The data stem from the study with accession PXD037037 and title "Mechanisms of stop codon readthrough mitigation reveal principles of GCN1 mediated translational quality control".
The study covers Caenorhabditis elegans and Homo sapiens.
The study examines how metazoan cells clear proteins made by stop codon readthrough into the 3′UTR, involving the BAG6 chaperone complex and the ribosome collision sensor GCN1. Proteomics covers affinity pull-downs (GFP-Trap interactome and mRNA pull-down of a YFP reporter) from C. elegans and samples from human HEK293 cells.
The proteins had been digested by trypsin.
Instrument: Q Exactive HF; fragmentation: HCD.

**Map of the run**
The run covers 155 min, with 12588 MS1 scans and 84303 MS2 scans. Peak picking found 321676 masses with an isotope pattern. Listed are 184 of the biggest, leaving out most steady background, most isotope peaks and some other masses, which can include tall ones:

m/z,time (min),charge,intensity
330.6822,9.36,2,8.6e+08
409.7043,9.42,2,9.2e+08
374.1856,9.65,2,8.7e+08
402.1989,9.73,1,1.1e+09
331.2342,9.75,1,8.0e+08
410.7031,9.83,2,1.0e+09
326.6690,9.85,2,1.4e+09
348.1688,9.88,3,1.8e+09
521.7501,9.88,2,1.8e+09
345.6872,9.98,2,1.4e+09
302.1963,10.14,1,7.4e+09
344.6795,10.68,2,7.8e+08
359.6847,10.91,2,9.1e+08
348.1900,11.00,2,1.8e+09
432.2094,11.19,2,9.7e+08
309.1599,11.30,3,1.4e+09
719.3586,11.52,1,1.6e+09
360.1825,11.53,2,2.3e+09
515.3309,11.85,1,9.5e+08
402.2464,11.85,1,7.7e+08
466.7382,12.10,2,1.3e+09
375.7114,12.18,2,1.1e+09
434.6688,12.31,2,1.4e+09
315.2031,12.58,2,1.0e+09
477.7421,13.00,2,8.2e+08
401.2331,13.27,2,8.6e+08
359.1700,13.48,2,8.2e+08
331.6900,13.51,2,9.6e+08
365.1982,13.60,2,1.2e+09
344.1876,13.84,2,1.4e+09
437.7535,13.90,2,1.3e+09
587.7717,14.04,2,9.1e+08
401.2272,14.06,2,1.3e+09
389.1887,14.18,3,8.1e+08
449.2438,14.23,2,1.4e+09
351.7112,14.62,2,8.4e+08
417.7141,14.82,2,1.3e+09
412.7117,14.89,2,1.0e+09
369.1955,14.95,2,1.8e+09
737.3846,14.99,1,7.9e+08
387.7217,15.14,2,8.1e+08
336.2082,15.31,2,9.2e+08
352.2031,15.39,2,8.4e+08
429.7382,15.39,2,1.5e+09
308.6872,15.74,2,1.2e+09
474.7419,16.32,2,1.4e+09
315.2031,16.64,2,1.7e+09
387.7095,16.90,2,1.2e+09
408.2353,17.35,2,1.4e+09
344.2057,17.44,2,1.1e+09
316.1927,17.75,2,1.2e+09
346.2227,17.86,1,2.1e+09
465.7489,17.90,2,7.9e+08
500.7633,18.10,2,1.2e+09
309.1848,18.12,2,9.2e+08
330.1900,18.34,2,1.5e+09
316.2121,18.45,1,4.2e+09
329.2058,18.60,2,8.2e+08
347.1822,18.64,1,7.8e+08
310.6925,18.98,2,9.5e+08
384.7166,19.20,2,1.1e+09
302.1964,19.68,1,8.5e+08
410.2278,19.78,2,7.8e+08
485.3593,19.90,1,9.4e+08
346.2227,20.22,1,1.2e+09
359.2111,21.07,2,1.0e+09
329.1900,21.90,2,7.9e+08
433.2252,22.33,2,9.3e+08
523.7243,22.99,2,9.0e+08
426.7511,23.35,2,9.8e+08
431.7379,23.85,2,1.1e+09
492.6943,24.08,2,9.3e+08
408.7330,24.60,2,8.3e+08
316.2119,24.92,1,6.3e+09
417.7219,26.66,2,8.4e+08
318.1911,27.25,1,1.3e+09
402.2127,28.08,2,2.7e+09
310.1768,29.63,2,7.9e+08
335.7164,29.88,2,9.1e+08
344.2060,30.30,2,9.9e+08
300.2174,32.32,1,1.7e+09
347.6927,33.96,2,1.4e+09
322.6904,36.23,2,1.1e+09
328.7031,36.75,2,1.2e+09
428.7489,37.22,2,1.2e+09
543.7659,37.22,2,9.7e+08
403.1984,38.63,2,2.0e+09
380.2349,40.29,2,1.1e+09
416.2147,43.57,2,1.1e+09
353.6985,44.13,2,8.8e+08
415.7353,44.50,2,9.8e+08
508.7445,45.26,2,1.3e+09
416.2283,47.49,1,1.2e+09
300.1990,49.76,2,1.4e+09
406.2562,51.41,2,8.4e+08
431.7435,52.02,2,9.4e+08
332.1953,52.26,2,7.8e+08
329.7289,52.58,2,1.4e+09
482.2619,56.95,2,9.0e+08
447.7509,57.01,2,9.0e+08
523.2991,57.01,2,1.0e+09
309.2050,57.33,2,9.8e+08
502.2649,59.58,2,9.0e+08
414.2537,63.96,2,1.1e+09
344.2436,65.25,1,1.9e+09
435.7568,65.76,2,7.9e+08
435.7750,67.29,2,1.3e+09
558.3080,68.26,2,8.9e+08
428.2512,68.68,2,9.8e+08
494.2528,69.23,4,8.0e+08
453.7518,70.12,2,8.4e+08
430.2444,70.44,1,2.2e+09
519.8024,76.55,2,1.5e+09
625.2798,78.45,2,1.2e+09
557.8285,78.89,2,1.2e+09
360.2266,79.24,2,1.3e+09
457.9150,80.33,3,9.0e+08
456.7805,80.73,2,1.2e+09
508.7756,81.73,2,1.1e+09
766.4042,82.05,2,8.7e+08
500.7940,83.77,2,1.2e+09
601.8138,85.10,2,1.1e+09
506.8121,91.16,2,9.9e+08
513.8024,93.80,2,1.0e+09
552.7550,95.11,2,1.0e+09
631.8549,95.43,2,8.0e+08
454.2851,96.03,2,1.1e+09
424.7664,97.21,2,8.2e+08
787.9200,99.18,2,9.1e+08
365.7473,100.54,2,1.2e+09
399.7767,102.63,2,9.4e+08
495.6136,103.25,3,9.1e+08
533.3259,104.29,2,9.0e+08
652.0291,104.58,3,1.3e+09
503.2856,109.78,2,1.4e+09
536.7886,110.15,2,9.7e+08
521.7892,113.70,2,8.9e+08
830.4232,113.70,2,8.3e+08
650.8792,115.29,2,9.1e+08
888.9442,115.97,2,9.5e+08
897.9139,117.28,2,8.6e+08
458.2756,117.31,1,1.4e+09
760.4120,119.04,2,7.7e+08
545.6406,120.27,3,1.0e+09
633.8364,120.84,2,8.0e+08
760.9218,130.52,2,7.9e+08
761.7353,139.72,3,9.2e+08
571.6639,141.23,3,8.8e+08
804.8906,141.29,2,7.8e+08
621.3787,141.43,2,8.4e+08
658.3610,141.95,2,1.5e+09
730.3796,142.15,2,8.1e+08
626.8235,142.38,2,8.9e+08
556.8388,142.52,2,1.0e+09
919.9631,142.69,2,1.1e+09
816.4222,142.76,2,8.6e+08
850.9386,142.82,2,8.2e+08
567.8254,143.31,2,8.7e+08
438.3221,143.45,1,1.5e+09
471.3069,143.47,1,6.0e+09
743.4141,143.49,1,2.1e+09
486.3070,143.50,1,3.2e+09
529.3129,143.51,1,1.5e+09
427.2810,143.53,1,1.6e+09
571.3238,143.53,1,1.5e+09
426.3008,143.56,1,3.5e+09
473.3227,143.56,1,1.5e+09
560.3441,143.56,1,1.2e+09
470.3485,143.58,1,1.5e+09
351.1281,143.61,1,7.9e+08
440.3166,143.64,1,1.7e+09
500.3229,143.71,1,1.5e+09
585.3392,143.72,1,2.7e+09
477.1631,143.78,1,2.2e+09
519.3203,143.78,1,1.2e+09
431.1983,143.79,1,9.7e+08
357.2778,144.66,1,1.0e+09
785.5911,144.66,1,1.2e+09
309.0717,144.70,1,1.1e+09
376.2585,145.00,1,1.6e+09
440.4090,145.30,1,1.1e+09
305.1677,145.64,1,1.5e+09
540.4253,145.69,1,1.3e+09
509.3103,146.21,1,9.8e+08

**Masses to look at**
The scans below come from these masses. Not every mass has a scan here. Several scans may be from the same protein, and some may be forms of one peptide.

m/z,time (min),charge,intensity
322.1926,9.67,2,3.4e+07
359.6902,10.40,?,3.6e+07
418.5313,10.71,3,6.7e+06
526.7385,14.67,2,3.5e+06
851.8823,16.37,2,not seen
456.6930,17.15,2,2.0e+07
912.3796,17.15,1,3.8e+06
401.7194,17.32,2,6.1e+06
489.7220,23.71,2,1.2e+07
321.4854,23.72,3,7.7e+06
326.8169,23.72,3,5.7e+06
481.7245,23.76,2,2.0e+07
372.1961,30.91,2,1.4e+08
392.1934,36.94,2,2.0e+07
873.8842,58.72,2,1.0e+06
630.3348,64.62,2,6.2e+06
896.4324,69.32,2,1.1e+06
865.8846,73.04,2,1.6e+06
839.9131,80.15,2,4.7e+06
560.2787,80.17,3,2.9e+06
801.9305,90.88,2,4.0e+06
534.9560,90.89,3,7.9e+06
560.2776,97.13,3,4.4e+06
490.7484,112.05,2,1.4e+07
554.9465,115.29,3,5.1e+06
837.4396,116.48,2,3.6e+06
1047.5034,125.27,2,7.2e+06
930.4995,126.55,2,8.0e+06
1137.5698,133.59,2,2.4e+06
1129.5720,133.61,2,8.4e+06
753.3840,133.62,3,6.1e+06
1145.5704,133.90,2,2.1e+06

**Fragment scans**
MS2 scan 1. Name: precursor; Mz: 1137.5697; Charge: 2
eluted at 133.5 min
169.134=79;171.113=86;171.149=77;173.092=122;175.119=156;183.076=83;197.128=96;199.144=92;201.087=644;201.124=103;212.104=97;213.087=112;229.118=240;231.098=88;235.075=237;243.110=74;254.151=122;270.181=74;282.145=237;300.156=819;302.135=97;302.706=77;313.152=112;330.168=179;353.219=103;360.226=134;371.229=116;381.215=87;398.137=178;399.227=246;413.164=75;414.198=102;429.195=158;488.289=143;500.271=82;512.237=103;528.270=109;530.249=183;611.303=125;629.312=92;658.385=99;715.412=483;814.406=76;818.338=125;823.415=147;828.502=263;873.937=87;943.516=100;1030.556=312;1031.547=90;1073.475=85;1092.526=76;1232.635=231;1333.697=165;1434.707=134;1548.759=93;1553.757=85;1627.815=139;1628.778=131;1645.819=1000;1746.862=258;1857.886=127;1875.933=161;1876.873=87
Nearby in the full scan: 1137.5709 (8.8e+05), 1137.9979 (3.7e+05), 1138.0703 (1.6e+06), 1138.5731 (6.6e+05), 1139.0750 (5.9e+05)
First choice: EAVVETPNTTW[+15.9949]SDIGGLQNVK, fairly confident, 90%
Matched peaks: int. AV at 171.113, int. VV-CO at 171.149, a2 at 173.092, b2-H2O at 183.076, int. VV at 199.144, b2 at 201.087, int. VE-CO at 201.124, int. PN at 212.104, int. ET-H2O at 213.087, int. VE at 229.118, int. ET at 231.098, int. QN at 243.110, int. AVV at 270.181, b3-H2O at 282.145, b3 at 300.156, int. TPN at 313.152, int. VET at 330.168, y3 at 360.226, a4 at 371.229, b4-H2O at 381.215, b4 at 399.227, int. TPNT at 414.198, y4 at 488.289, a5 at 500.271, b5 at 528.270, b6-H2O at 611.303, b6 at 629.312, y6 at 658.385, y7 at 715.412, y15-H2O++ at 814.406, y15++ at 823.415, y8 at 828.502, y16++ at 873.937, y9 at 943.516, y10 at 1030.556, y11 at 1232.635, y12 at 1333.697, y13 at 1434.707, y14 at 1548.759, y15-H2O at 1627.815, y15-NH3 at 1628.778, y15 at 1645.819, y16 at 1746.862, y17-H2O at 1857.886, y17 at 1875.933

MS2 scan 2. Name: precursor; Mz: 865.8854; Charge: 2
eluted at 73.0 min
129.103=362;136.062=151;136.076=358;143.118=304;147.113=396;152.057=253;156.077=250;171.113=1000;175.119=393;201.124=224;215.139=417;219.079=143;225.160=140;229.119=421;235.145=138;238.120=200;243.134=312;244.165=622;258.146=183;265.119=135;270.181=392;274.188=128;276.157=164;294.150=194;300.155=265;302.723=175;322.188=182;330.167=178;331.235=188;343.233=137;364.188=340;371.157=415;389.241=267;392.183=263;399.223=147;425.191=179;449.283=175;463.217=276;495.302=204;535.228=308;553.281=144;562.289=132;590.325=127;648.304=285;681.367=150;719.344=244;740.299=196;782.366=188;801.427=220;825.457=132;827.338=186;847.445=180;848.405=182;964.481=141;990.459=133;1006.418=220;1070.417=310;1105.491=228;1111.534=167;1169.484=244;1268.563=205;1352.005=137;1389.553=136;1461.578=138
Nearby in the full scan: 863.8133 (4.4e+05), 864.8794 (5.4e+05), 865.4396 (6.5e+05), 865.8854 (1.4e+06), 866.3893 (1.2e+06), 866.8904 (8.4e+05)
First choice: VAVEYVDQSGEEMM[+15.9949]K, fairly confident, 90%; else VAVEYVDQSGEEM[+15.9949]MK, doubtful, 5%
Matched peaks for the leading candidate: y1-H2O at 129.103, Imm-Y at 136.076, a2 at 143.118, y1 at 147.113, b2 at 171.113, b3 at 270.181, y2 at 294.150, int. AVE at 300.155, int. VEY at 392.183, b4 at 399.223, y3 at 425.191, int. AVEY at 463.217, b5 at 562.289, y6 at 740.299, y7 at 827.338, y9-CH4SO at 1006.418, y9 at 1070.417, y10-CH4SO at 1105.491, y10 at 1169.484, y12 at 1461.578

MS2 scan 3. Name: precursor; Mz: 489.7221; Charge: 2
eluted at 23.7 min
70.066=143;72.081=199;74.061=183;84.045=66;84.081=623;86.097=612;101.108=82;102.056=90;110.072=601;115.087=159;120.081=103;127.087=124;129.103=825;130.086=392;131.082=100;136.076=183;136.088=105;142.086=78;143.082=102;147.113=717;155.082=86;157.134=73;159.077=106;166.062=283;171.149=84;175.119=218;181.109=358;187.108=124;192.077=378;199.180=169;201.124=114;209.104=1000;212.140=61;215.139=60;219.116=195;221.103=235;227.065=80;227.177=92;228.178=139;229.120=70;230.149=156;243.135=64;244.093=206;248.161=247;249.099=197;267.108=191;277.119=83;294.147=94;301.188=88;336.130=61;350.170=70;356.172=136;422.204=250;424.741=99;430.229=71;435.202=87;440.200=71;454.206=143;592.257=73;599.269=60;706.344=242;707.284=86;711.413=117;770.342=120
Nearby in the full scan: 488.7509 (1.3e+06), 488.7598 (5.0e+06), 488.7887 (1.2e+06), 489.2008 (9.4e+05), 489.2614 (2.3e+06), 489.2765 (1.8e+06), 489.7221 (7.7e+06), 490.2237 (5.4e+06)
First choice: AHFEEAM[+15.9949]K, confident, 99%
Matched peaks: Imm-E-H2O at 84.045, Imm-K-NH3 at 84.081, Imm-K at 101.108, Imm-E at 102.056, Imm-H at 110.072, Imm-F at 120.081, y1-H2O at 129.103, y1-NH3 at 130.086, y1 at 147.113, a2 at 181.109, b2 at 209.104, y2-CH4SO at 230.149, y2-NH3 at 277.119, y2 at 294.147, y3-CH4SO at 301.188, b3 at 356.172, y7-CH4SO++ at 422.204, y4-CH4SO at 430.229, y7++ at 454.206, y6-CH4SO at 706.344, y6 at 770.342

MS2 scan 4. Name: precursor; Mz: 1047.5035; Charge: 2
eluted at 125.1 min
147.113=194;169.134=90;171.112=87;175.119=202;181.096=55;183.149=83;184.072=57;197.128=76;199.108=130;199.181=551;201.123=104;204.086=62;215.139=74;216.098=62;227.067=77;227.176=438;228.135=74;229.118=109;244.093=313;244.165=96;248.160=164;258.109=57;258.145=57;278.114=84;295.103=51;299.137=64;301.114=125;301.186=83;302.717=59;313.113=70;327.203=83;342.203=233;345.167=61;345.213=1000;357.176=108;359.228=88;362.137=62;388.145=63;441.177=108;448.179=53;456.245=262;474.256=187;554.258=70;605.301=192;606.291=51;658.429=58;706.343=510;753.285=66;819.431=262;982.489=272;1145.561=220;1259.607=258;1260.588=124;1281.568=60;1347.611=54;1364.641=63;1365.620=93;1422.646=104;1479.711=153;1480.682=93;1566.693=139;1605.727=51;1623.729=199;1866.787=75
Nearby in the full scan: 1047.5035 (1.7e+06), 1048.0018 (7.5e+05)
First choice: no reliable match
Several fragments fit a peptide of similar m/z: LLDQGSGYNYYITMEPTK (2+, m/z 1047.00): y1 at 147.113, b2 at 227.176, y2 at 248.160, b3 at 342.203, y3 at 345.213, y4 at 474.256, y5 at 605.301, y6 at 706.343, y7 at 819.431, y8 at 982.489, y9 at 1145.561, y14 at 1623.729

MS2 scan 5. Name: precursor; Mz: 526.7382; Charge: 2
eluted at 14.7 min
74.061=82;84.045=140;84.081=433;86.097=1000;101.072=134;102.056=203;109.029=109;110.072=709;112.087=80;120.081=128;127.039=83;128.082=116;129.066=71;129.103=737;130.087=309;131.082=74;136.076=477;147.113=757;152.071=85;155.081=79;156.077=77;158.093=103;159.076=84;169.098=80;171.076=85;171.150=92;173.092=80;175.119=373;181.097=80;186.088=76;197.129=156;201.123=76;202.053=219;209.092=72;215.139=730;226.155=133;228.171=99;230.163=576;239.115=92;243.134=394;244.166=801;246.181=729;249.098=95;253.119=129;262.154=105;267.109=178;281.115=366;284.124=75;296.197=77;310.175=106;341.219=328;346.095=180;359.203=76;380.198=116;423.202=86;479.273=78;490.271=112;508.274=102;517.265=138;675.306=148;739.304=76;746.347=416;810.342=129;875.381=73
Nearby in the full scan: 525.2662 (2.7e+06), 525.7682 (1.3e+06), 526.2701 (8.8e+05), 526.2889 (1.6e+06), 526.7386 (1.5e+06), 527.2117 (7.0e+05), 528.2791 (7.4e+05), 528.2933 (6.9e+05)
First choice: LEAGSGDTM[+15.9949]R, fairly confident, 90%
Matched peaks: Imm-T at 74.061, Imm-E-H2O at 84.045, Imm-L/I at 86.097, Imm-E at 102.056, Imm-R-NH3 at 112.087, y1-NH3 at 158.093, y1 at 175.119, a2 at 215.139, b2 at 243.134, y3-CH4SO at 359.203, y3 at 423.202, y7-CH4SO at 675.306, y7 at 739.304, y8-CH4SO at 746.347, y8 at 810.342, y9-CH4SO at 875.381

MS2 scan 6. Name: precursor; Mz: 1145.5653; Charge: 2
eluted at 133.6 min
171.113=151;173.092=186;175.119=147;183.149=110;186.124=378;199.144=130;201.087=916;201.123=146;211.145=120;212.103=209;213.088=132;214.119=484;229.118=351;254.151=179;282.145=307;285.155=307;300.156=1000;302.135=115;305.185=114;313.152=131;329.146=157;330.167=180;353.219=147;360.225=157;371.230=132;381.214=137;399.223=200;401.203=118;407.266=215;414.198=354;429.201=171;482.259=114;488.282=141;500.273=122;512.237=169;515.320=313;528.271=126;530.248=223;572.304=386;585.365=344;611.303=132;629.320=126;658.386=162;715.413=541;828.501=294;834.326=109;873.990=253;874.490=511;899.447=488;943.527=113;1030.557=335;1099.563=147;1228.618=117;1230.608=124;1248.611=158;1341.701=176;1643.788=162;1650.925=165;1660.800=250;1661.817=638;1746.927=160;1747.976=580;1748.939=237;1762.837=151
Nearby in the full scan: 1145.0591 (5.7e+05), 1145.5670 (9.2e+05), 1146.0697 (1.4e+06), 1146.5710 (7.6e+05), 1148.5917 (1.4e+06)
Relative to scan 1, this peptide measures about 15.99 Da heavier. Shared peaks include scan 1's b6, y3, y4, y6, y7, y8, y9 and y10. Shifted by that mass: scan 1's y11 to 1248.611, y15 to 1661.817, y16 to 1762.837.
First choice: EAVVETPNTTW[+31.9898]SDIGGLQNVK, fairly confident, 90%
Matched peaks: a2 at 173.092, b2 at 201.087, b3-H2O at 282.145, b3 at 300.156, int. TPN at 313.152, int. VET at 330.167, y3 at 360.225, a4 at 371.230, b4-H2O at 381.214, b4 at 399.223, int. TPNT at 414.198, y4 at 488.282, a5 at 500.273, b5 at 528.271, b6-H2O at 611.303, b6 at 629.320, y6 at 658.386, y7 at 715.413, y8 at 828.501, y9 at 943.527, y10 at 1030.557, y11-H2O at 1230.608, y11 at 1248.611, y15-H2O at 1643.788, y15 at 1661.817, y16 at 1762.837

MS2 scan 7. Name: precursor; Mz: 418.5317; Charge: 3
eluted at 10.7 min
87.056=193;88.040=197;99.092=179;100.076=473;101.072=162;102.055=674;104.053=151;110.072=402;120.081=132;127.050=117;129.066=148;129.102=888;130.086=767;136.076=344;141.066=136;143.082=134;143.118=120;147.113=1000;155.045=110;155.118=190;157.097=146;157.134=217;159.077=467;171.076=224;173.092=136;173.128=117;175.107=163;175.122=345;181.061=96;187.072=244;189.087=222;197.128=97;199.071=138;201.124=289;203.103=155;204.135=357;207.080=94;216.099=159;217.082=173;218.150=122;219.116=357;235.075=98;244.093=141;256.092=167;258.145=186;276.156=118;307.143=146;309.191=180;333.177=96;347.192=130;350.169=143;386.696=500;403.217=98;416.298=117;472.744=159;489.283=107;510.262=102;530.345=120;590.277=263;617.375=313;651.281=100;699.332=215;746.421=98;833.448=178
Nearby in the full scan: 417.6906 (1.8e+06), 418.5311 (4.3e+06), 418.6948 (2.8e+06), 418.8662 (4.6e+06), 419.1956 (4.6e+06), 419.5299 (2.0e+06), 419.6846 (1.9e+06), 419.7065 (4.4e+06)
First choice: M[+15.9949]SGESESNLRK, confident, 99%
Matched peaks: Imm-N at 87.056, Imm-E at 102.055, Imm-M at 104.053, y1-H2O at 129.102, y1-NH3 at 130.086, y1 at 147.113, b2-CH4SO at 171.076, a2 at 207.080, b2 at 235.075, y5++ at 309.191, y3 at 416.298, y8-H2O++ at 472.744, y9++ at 510.262, y4 at 530.345, y5 at 617.375, y6 at 746.421, y7 at 833.448

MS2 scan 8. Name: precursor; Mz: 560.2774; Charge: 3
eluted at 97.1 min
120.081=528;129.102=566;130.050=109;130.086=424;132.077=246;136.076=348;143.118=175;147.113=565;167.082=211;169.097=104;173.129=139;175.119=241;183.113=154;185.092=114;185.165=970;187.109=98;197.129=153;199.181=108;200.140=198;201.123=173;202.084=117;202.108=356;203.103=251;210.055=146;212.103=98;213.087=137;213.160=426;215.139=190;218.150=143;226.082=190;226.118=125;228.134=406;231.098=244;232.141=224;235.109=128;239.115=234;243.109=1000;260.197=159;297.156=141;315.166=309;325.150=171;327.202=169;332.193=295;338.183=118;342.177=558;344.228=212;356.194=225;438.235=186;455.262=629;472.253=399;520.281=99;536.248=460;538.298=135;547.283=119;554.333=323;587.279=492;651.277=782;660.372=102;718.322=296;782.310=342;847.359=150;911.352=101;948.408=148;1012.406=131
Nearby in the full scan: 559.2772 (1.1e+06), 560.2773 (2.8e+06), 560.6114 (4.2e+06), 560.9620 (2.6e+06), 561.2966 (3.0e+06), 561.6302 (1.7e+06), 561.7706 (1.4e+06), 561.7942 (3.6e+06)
First choice: VINQVLTEMDGM[+15.9949]NAK, confident, 99%
Matched peaks: y1-H2O at 129.102, y1-NH3 at 130.086, y1 at 147.113, a2 at 185.165, y2-H2O at 200.140, y2-NH3 at 201.123, b2 at 213.160, y2 at 218.150, y3-NH3 at 315.166, b3 at 327.202, y3 at 332.193, int. NQV at 342.177, int. INQ at 356.194, b4-NH3 at 438.235, b4 at 455.262, y5-CH4SO at 472.253, y5 at 536.248, b5 at 554.333, y6-CH4SO at 587.279, y6 at 651.277, y7-CH4SO at 718.322, y7 at 782.310, y8-CH4SO at 847.359, y8 at 911.352, y9-CH4SO at 948.408, y9 at 1012.406

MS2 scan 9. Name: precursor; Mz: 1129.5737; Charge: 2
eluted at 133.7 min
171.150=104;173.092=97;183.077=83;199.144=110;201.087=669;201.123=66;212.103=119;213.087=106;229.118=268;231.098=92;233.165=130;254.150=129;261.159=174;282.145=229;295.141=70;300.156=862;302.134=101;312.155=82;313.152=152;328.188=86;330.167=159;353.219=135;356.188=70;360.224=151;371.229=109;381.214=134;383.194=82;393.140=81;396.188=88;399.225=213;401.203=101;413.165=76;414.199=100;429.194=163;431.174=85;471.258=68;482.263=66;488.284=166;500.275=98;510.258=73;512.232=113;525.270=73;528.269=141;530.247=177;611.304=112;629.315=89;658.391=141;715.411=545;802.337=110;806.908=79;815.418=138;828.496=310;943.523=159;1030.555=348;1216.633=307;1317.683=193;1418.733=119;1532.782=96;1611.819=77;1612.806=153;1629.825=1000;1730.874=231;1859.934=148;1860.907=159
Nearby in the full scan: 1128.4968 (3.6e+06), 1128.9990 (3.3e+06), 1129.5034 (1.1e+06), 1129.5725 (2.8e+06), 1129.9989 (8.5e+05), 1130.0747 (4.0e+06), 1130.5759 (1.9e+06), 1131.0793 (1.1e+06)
Against scan 1, this peptide measures about 15.99 Da lighter. The peaks in common include scan 1's b6, y3, y4, y6, y7, y8, y9 and y10. Shifted by that mass: scan 1's y11 to 1216.633, y12 to 1317.683, y13 to 1418.733, y14 to 1532.782, y15 to 1629.825.
First choice: EAVVETPNTTWSDIGGLQNVK, confident, 99%
Matched peaks: int. VV-CO at 171.150, a2 at 173.092, b2-H2O at 183.077, int. VV at 199.144, b2 at 201.087, int. VE-CO at 201.123, int. PN at 212.103, int. ET-H2O at 213.087, int. VE at 229.118, int. ET at 231.098, b3-H2O at 282.145, int. TPN-H2O at 295.141, b3 at 300.156, int. VET-H2O at 312.155, int. TPN at 313.152, int. VVE at 328.188, int. VET at 330.167, y3 at 360.224, a4 at 371.229, b4-H2O at 381.214, b4 at 399.225, int. TPNT at 414.199, y4-NH3 at 471.258, y4 at 488.284, a5 at 500.275, b5-H2O at 510.258, b5 at 528.269, b6-H2O at 611.304, b6 at 629.315, y6 at 658.391, y7 at 715.411, y15-NH3++ at 806.908, y15++ at 815.418, y8 at 828.496, y9 at 943.523, y10 at 1030.555, y11 at 1216.633, y12 at 1317.683, y13 at 1418.733, y14 at 1532.782, y15-H2O at 1611.819, y15-NH3 at 1612.806, y15 at 1629.825, y16 at 1730.874, y17 at 1859.934

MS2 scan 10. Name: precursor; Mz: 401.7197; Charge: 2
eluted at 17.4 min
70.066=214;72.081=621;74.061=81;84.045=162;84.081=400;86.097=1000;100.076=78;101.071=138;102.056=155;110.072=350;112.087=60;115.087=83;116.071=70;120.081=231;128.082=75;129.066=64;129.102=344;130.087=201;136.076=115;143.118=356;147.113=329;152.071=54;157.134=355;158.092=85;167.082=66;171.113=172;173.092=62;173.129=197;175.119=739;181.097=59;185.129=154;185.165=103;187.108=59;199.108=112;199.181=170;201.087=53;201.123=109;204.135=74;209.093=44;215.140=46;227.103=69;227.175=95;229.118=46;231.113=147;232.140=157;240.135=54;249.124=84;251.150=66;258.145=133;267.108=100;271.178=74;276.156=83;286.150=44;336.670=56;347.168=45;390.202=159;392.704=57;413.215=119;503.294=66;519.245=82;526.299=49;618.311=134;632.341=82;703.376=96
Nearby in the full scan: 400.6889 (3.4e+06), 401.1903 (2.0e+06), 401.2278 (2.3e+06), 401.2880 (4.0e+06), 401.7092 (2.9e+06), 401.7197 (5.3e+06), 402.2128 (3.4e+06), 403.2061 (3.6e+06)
First choice: ALVEGGEK, leaning, 80%; else other, doubtful, 20%
Matched peaks: Imm-V at 72.081, Imm-E-H2O at 84.045, Imm-K-NH3 at 84.081, Imm-L/I at 86.097, Imm-E at 102.056, y1-H2O at 129.102, y1-NH3 at 130.087, y1 at 147.113, a2 at 157.134, b2 at 185.129, y2-H2O at 258.145, y2 at 276.156, y4 at 390.202, y5 at 519.245, y6 at 618.311

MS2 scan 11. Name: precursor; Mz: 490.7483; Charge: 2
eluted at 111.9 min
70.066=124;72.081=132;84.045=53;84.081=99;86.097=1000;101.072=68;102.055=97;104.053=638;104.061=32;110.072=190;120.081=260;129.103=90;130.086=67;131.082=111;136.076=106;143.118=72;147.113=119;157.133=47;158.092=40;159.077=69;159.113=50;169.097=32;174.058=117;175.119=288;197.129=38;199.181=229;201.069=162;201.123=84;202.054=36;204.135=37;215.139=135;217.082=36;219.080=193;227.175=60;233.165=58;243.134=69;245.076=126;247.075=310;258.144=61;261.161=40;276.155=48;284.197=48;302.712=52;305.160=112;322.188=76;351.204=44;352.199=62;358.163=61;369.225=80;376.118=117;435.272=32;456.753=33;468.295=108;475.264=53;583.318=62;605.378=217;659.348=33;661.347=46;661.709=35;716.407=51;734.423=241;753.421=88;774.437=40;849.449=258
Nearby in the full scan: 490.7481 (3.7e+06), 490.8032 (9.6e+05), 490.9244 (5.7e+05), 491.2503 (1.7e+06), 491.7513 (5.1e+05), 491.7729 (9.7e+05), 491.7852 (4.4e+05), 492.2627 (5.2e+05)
First choice: MDELGLFR, confident, 99%
Matched peaks: Imm-E-H2O at 84.045, Imm-L/I at 86.097, Imm-E at 102.055, Imm-M at 104.053, Imm-F at 120.081, y1-NH3 at 158.092, y1 at 175.119, int. EL-CO at 215.139, int. DE-CO at 217.082, a2 at 219.080, int. LF-CO at 233.165, int. EL at 243.134, int. DE at 245.076, b2 at 247.075, int. LF at 261.161, int. LGL at 284.197, y2-NH3 at 305.160, y2 at 322.188, int. DEL at 358.163, b3 at 376.118, y3 at 435.272, y4-NH3 at 475.264, y5 at 605.378, y6-H2O at 716.407, y6 at 734.423, y7 at 849.449

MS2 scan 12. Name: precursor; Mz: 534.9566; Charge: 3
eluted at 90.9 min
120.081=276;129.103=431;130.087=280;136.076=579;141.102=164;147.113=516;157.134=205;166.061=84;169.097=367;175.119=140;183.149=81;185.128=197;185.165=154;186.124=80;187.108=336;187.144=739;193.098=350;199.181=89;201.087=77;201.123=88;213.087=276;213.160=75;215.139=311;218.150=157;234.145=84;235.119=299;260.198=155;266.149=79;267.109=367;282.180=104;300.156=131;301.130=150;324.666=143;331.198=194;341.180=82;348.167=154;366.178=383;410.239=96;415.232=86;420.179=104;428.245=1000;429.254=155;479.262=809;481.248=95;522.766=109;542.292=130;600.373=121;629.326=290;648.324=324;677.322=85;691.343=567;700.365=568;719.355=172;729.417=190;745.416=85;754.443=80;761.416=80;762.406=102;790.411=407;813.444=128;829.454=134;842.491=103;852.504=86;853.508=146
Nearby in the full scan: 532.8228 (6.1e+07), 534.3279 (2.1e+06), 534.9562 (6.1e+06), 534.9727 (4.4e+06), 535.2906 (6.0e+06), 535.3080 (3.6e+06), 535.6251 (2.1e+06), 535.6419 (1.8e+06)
First choice: HEVIPDVLASNPPSK, confident, 99%
Matched peaks: y1-H2O at 129.103, y1-NH3 at 130.087, y1 at 147.113, int. LA-CO at 157.134, int. LA at 185.128, int. VI-CO at 185.165, int. PD at 213.087, int. VI at 213.160, y2 at 234.145, b2 at 267.109, y3 at 331.198, b3-H2O at 348.167, b3 at 366.178, y4-H2O at 410.239, b4 at 479.262, y5 at 542.292, y6 at 629.326, b6 at 691.343, y7 at 700.365, b7 at 790.411, y8 at 813.444

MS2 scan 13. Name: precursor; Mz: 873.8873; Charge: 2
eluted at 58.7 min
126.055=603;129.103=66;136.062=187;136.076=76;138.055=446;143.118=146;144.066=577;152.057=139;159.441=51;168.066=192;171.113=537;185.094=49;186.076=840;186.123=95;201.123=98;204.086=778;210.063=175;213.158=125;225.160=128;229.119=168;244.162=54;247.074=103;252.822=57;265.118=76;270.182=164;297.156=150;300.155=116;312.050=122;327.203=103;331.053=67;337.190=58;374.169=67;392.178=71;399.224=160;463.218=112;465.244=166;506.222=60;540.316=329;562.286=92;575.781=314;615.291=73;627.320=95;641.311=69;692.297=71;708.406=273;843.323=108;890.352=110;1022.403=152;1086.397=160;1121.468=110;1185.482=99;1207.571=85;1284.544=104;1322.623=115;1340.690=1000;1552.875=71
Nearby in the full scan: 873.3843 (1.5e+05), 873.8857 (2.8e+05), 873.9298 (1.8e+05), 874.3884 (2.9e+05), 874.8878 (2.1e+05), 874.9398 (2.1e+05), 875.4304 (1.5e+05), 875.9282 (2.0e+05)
Compared with scan 2, the neutral mass is about 16.00 Da heavier. Shared peaks include scan 2's b2, b3, b4 and b5. Shifted by that mass: scan 2's y7 to 843.323, y9 to 1086.397, y10 to 1185.482.
First choice: VAVEYVDQSGEEM[+15.9949]M[+15.9949]K, fairly confident, 90%
Matched peaks: y1-H2O at 129.103, Imm-Y at 136.076, a2 at 143.118, b2 at 171.113, b3 at 270.182, b4 at 399.224, b5 at 562.286, y7 at 843.323, y9-CH4SO at 1022.403, y9 at 1086.397, y10 at 1185.482, y11-CH4SO at 1284.544

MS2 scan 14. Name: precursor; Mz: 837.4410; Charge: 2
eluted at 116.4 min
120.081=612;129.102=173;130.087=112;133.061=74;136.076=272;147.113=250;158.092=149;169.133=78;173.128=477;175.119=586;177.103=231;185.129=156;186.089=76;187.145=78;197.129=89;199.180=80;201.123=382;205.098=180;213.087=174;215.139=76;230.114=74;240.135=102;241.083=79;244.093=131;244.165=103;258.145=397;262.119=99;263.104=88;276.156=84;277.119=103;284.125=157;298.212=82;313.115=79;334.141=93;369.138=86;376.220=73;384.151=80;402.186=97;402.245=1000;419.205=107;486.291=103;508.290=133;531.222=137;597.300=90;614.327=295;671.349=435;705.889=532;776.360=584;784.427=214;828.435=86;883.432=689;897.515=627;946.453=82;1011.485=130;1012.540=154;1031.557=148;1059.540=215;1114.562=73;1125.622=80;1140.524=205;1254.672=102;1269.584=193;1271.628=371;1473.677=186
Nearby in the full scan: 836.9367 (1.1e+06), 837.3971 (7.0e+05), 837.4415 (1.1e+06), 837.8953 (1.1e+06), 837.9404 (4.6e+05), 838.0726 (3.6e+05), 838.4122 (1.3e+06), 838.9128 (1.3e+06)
First choice: FDREIDIGIPDAVGR as its M+1 isotope, confident, 99%
Matched peaks: Imm-F at 120.081, y1-NH3 at 158.092, y1 at 175.119, int. PD at 213.087, b2 at 263.104, int. PDA at 284.125, y4 at 402.245, b3 at 419.205, b4-NH3 at 531.222, y6-NH3 at 597.300, y6 at 614.327, y13++ at 705.889, b6 at 776.360, y8 at 784.427, precursor-NH3++ at 828.435, y9 at 897.515, b8 at 946.453, y10 at 1012.540, a9 at 1031.557, b9 at 1059.540, y11 at 1125.622, y12 at 1254.672, b11 at 1271.628

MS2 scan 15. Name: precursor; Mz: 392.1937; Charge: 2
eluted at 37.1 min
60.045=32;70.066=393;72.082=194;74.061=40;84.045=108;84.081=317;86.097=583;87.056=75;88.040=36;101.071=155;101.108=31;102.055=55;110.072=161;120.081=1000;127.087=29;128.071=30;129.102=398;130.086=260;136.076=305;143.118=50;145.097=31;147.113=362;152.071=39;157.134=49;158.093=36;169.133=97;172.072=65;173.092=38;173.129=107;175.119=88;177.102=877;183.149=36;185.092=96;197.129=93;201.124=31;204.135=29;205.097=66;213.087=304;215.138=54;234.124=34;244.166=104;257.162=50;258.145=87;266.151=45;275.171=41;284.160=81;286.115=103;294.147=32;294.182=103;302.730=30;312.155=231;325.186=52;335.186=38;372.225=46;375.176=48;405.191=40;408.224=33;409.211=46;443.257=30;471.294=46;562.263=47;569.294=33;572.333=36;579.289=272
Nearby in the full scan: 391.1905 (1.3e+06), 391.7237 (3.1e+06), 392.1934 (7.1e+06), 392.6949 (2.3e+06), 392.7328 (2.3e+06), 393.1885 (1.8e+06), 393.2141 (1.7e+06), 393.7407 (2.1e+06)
First choice: GFGNNFK, doubtful, 30%; else other, leaning, 70%
Matched peaks: Imm-K-NH3 at 84.081, Imm-N at 87.056, Imm-K at 101.108, Imm-F at 120.081, y1-H2O at 129.102, y1-NH3 at 130.086, y1 at 147.113, a2 at 177.102, b2 at 205.097, a3 at 234.124, int. GNN at 286.115, y2 at 294.182, y3 at 408.224, y5-NH3 at 562.263, y5 at 579.289

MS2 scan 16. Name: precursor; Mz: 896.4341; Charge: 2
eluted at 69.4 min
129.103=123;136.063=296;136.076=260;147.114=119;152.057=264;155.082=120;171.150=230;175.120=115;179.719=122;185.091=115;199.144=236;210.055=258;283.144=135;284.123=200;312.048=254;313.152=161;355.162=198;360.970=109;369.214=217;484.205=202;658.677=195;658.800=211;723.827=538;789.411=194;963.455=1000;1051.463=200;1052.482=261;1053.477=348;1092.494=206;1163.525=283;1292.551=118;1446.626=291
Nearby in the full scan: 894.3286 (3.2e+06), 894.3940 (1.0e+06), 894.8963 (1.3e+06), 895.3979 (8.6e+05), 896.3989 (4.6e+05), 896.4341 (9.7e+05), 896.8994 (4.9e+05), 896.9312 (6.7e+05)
First choice: VVFPGEAEPQSSSTNSR, fairly confident, 90%
Matched peaks: a2 at 171.150, y1 at 175.120, b2 at 199.144, int. PGE at 284.123, int. PQS at 313.152, int. EPQ at 355.162, int. PGEAE at 484.205, y14++ at 723.827, y9 at 963.455, y10 at 1092.494, y11 at 1163.525, y12 at 1292.551, y14 at 1446.626

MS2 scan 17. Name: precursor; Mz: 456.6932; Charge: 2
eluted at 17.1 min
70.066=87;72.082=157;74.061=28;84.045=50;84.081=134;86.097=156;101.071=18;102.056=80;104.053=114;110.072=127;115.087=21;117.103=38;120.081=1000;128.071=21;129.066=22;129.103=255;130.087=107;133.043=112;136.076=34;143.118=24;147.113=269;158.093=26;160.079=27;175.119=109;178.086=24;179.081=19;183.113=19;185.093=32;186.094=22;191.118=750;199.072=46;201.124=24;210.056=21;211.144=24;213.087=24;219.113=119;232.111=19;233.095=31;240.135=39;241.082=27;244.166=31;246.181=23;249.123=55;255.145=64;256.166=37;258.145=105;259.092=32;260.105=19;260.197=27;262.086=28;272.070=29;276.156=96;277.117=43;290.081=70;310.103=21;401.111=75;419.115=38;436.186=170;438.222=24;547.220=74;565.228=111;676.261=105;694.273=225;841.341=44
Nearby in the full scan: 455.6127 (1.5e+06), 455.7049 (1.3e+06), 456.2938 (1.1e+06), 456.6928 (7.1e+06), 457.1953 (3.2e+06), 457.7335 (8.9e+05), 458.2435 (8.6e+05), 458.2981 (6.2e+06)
First choice: AFEEC[+57.0215]EK, confident, 99%
Matched peaks: Imm-E-H2O at 84.045, Imm-K-NH3 at 84.081, Imm-E at 102.056, Imm-F at 120.081, y1-H2O at 129.103, y1-NH3 at 130.087, Imm-C(cam) at 133.043, y1 at 147.113, a2 at 191.118, b2 at 219.113, int. EE-H2O at 241.082, int. FE-CO at 249.123, y2-H2O at 258.145, int. EE at 259.092, int. EC[+57.0215]-CO at 262.086, int. EC[+57.0215]-H2O at 272.070, y2 at 276.156, int. FE at 277.117, int. EC[+57.0215] at 290.081, y3 at 436.186, y4-H2O at 547.220, y4 at 565.228, y5-H2O at 676.261, y5 at 694.273, y6 at 841.341

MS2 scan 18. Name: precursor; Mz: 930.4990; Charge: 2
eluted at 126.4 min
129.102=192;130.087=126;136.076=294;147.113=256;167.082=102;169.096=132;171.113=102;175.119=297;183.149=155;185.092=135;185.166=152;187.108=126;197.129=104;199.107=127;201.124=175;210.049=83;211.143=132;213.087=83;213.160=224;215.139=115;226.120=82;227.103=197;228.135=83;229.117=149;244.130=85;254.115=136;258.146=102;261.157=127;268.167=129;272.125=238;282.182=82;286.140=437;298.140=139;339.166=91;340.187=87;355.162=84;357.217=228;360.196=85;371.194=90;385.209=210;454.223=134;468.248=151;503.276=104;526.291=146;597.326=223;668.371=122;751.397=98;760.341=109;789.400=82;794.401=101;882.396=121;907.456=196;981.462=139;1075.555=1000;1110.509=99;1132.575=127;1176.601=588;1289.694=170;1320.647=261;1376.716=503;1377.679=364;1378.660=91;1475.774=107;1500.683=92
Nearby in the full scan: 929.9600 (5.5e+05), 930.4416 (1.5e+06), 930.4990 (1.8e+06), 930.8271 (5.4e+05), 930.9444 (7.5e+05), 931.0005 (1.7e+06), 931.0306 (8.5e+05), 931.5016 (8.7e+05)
First choice: LGDVVSITPAPNLSYGTR, confident, 99%
Matched peaks: Imm-Y at 136.076, b2 at 171.113, y1 at 175.119, a3 at 258.146, int. GDV at 272.125, b3 at 286.140, int. GDVV at 371.194, b4 at 385.209, y8 at 907.456, y10 at 1075.555, y11 at 1176.601, y12 at 1289.694, y13 at 1376.716, y14 at 1475.774

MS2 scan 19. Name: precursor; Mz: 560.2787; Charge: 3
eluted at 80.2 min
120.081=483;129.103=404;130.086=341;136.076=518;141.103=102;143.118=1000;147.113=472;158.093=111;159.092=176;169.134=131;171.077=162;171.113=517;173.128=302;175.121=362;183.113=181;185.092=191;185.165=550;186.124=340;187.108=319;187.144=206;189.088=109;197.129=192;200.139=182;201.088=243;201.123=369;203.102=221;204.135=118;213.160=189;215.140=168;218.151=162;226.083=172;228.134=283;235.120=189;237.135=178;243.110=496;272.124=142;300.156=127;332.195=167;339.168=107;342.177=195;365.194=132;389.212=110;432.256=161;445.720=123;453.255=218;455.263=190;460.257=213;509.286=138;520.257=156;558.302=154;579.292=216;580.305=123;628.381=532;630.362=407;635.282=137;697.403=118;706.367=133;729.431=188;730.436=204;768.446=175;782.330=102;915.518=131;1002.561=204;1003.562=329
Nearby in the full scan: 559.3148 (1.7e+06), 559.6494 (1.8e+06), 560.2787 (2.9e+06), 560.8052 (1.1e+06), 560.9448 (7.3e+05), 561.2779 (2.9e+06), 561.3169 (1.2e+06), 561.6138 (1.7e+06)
Same precursor as scan 8, but 17 min earlier. A modification may sit on another residue here, which would move the fragments between the two sites. The peaks in common include that scan's b2, b4, y1, y2 and y3.
First choice: VINQVLTEM[+15.9949]DGMNAK, confident, 99%
Matched peaks: y1-H2O at 129.103, y1-NH3 at 130.086, y1 at 147.113, a2 at 185.165, y2-H2O at 200.139, y2-NH3 at 201.123, b2 at 213.160, y2 at 218.151, y3 at 332.195, b4 at 455.263, y5 at 520.257, y6 at 635.282, y7 at 782.330

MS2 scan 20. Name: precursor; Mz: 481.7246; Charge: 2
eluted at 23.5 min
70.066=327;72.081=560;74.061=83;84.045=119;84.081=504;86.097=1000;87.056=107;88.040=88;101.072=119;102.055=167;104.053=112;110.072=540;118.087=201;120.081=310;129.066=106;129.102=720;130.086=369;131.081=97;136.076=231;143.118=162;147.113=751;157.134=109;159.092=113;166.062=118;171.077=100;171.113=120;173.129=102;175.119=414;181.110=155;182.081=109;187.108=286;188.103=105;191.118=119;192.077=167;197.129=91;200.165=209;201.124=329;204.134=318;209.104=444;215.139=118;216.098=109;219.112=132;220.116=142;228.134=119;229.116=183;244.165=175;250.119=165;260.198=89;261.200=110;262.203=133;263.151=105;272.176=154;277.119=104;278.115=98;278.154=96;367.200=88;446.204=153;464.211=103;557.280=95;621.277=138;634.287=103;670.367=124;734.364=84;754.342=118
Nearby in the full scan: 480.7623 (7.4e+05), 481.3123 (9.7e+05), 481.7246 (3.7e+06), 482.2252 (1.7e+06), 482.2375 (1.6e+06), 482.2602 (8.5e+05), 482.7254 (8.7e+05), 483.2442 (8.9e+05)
Relative to scan 3, the neutral mass is about 16.00 Da lighter. Shared peaks include that scan's b2 and y1. Moved by the same mass, divided by the ion's charge: that scan's y2 to 278.154, y6 to 754.342, y7++ to 446.204.
First choice: AHFEEAMK, confident, 98%
Matched peaks: Imm-E-H2O at 84.045, Imm-K-NH3 at 84.081, Imm-E at 102.055, Imm-M at 104.053, Imm-H at 110.072, Imm-F at 120.081, y1-H2O at 129.102, y1-NH3 at 130.086, y1 at 147.113, a2 at 181.110, b2 at 209.104, y2 at 278.154, y7++ at 446.204, y6 at 754.342

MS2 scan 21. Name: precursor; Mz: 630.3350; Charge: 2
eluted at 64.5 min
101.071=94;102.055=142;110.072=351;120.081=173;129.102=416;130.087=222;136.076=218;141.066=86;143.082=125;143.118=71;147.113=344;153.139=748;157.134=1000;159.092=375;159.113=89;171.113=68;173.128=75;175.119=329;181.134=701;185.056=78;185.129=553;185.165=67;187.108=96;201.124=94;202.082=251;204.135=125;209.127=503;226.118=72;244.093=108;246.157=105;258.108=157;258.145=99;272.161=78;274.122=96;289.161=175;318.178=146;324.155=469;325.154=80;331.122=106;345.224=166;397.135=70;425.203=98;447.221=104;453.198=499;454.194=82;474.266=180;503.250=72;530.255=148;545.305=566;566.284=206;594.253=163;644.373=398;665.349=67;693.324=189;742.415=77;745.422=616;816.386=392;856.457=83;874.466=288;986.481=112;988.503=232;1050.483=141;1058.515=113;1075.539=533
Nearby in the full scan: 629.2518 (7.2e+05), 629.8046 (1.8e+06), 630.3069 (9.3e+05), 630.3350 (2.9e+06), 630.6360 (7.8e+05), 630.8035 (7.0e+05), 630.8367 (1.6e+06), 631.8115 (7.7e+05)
First choice: ALSNETVAEVAR, confident, 99%
Matched peaks: Imm-E at 102.055, a2 at 157.134, y1 at 175.119, b2 at 185.129, y2 at 246.157, b3 at 272.161, int. SNE at 331.122, y3 at 345.224, y4 at 474.266, y5 at 545.305, y6 at 644.373, y7 at 745.422, y8-H2O at 856.457, y8 at 874.466, y9 at 988.503, y10-NH3 at 1058.515, y10 at 1075.539

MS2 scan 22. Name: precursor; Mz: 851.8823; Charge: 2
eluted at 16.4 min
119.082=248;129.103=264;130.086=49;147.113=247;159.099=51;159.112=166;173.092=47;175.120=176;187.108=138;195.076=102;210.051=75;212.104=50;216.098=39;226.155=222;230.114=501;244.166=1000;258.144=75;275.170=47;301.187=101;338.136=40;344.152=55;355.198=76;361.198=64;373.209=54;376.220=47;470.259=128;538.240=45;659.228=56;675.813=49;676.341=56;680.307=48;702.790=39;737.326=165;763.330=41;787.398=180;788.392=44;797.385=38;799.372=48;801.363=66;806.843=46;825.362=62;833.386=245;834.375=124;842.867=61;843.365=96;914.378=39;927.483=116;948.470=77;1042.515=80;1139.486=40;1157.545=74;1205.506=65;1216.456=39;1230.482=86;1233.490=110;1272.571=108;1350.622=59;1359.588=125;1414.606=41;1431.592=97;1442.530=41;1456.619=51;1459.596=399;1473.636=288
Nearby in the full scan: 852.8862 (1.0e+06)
First choice: TQNSDDDATREPEPK, confident, 99%
Matched peaks: y1-H2O at 129.103, y1-NH3 at 130.086, y1 at 147.113, int. AT at 173.092, b2-H2O at 212.104, y2-H2O at 226.155, b2 at 230.114, y2 at 244.166, b3 at 344.152, y3-H2O at 355.198, y3 at 373.209, y4 at 470.259, y12++ at 680.307, y13++ at 737.326, y14++ at 801.363, precursor-H2O++ at 842.867, precursor-NH3++ at 843.365, y8 at 927.483, y9 at 1042.515, y10 at 1157.545, a11 at 1205.506, b11-NH3 at 1216.456, b11 at 1233.490, y11 at 1272.571, y12 at 1359.588, a13 at 1431.592, y13-NH3 at 1456.619, b13 at 1459.596, y13 at 1473.636

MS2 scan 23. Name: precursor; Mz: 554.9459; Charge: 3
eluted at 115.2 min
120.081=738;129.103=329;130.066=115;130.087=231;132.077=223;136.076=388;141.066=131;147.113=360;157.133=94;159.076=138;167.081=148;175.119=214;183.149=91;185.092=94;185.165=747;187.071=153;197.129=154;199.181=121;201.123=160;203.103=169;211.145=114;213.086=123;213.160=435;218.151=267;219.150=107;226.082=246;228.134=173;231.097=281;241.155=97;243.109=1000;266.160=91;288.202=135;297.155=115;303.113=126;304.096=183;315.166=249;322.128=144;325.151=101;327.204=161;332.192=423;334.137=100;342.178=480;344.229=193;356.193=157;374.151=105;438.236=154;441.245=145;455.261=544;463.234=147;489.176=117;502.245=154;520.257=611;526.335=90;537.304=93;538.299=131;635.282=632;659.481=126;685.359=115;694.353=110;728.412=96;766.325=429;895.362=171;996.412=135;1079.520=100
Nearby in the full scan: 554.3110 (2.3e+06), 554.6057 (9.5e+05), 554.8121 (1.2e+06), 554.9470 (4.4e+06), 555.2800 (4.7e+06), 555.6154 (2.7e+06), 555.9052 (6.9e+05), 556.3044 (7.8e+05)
Relative to scan 8, this peptide measures about 15.99 Da lighter. Recurring here: scan 8's b2, b3, b4, y1, y2 and y3. Moved by the same mass: that scan's y5 to 520.257, y6 to 635.282, y7 to 766.325, y8 to 895.362, y9 to 996.412.
First choice: VINQVLTEMDGMNAK, confident, 99%
Matched peaks: y1-H2O at 129.103, y1-NH3 at 130.087, y1 at 147.113, a2 at 185.165, y2-NH3 at 201.123, int. TE-CO at 203.103, int. TE-H2O at 213.086, b2 at 213.160, y2 at 218.151, int. IN at 228.134, int. TE at 231.097, int. NQ at 243.109, int. GMN at 303.113, int. MDG at 304.096, y3-NH3 at 315.166, b3 at 327.204, y3 at 332.192, int. NQV at 342.178, int. INQ at 356.193, int. GMNA at 374.151, b4-NH3 at 438.236, b4 at 455.261, y4 at 463.234, y5 at 520.257, b5-NH3 at 537.304, y6 at 635.282, y7 at 766.325, y8 at 895.362, y9 at 996.412

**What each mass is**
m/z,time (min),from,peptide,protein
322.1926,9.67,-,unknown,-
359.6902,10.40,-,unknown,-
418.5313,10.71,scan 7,M[+15.9949]SGESESNLRK,cdc-48.1 (or a close relative)
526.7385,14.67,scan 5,LEAGSGDTM[+15.9949]R,rpn-13
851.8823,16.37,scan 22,TQNSDDDATREPEPK,rpn-13
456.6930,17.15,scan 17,AFEEC[+57.0215]EK,cdc-48.1
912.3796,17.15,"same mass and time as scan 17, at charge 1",AFEEC[+57.0215]EK,cdc-48.1
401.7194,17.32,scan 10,ALVEGGEK (uncertain),-
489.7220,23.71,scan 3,AHFEEAM[+15.9949]K,cdc-48.1 (or a close relative)
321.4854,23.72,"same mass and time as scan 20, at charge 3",AHFEEAMK,cdc-48.1 (or a close relative)
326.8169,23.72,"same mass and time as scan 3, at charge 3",AHFEEAM[+15.9949]K,cdc-48.1 (or a close relative)
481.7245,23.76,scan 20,AHFEEAMK,cdc-48.1 (or a close relative)
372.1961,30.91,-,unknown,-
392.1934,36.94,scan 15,GFGNNFK (only a guess),"cdc-48.1 (or a close relative), if the peptide is right"
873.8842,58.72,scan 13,VAVEYVDQSGEEM[+15.9949]M[+15.9949]K,bub-3
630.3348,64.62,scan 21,ALSNETVAEVAR,rpn-13
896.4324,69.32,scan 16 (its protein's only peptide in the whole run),VVFPGEAEPQSSSTNSR,B0303.14 (rests on one peptide)
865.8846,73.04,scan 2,VAVEYVDQSGEEMM[+15.9949]K (site uncertain),bub-3
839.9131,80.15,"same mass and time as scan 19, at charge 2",VINQVLTEM[+15.9949]DGMNAK,cdc-48.1 (or a close relative)
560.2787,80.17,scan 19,VINQVLTEM[+15.9949]DGMNAK,cdc-48.1 (or a close relative)
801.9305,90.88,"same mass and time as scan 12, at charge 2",HEVIPDVLASNPPSK,F40A3.3
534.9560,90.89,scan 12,HEVIPDVLASNPPSK,F40A3.3
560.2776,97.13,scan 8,VINQVLTEMDGM[+15.9949]NAK,cdc-48.1 (or a close relative)
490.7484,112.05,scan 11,MDELGLFR,cdc-48.1 (or a close relative)
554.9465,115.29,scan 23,VINQVLTEMDGMNAK,cdc-48.1 (or a close relative)
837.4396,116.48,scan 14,FDREIDIGIPDAVGR as its M+1 isotope,cdc-48.1 (or a close relative)
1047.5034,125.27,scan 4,unknown,-
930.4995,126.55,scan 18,LGDVVSITPAPNLSYGTR,cdc-48.1
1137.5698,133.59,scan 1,EAVVETPNTTW[+15.9949]SDIGGLQNVK,cdc-48.1 (or a close relative)
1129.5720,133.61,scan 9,EAVVETPNTTWSDIGGLQNVK,cdc-48.1 (or a close relative)
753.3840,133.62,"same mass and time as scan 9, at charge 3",EAVVETPNTTWSDIGGLQNVK,cdc-48.1 (or a close relative)
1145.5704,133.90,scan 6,EAVVETPNTTW[+31.9898]SDIGGLQNVK,cdc-48.1 (or a close relative)

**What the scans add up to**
- Scans 1, 3, 6, 7, 8, 9, 11, 14, 17, 18, 19, 20 and 23: 8 peptides of Transitional endoplasmic reticulum ATPase homolog 1 (cdc-48.1, P54811). These scans cover residues 52-59, 102-119, 284-301, 369-383, 472-492, 607-621 and 745-752 of its 809 residues. 6 of the peptides could also come from a close relative. Scan 15 may belong here too.
- Scans 5, 21 and 22: 3 peptides of Proteasomal ubiquitin receptor ADRM1 homolog (rpn-13, Q09289). These scans cover residues 28-37, 251-262 and 348-362 of its 374 residues.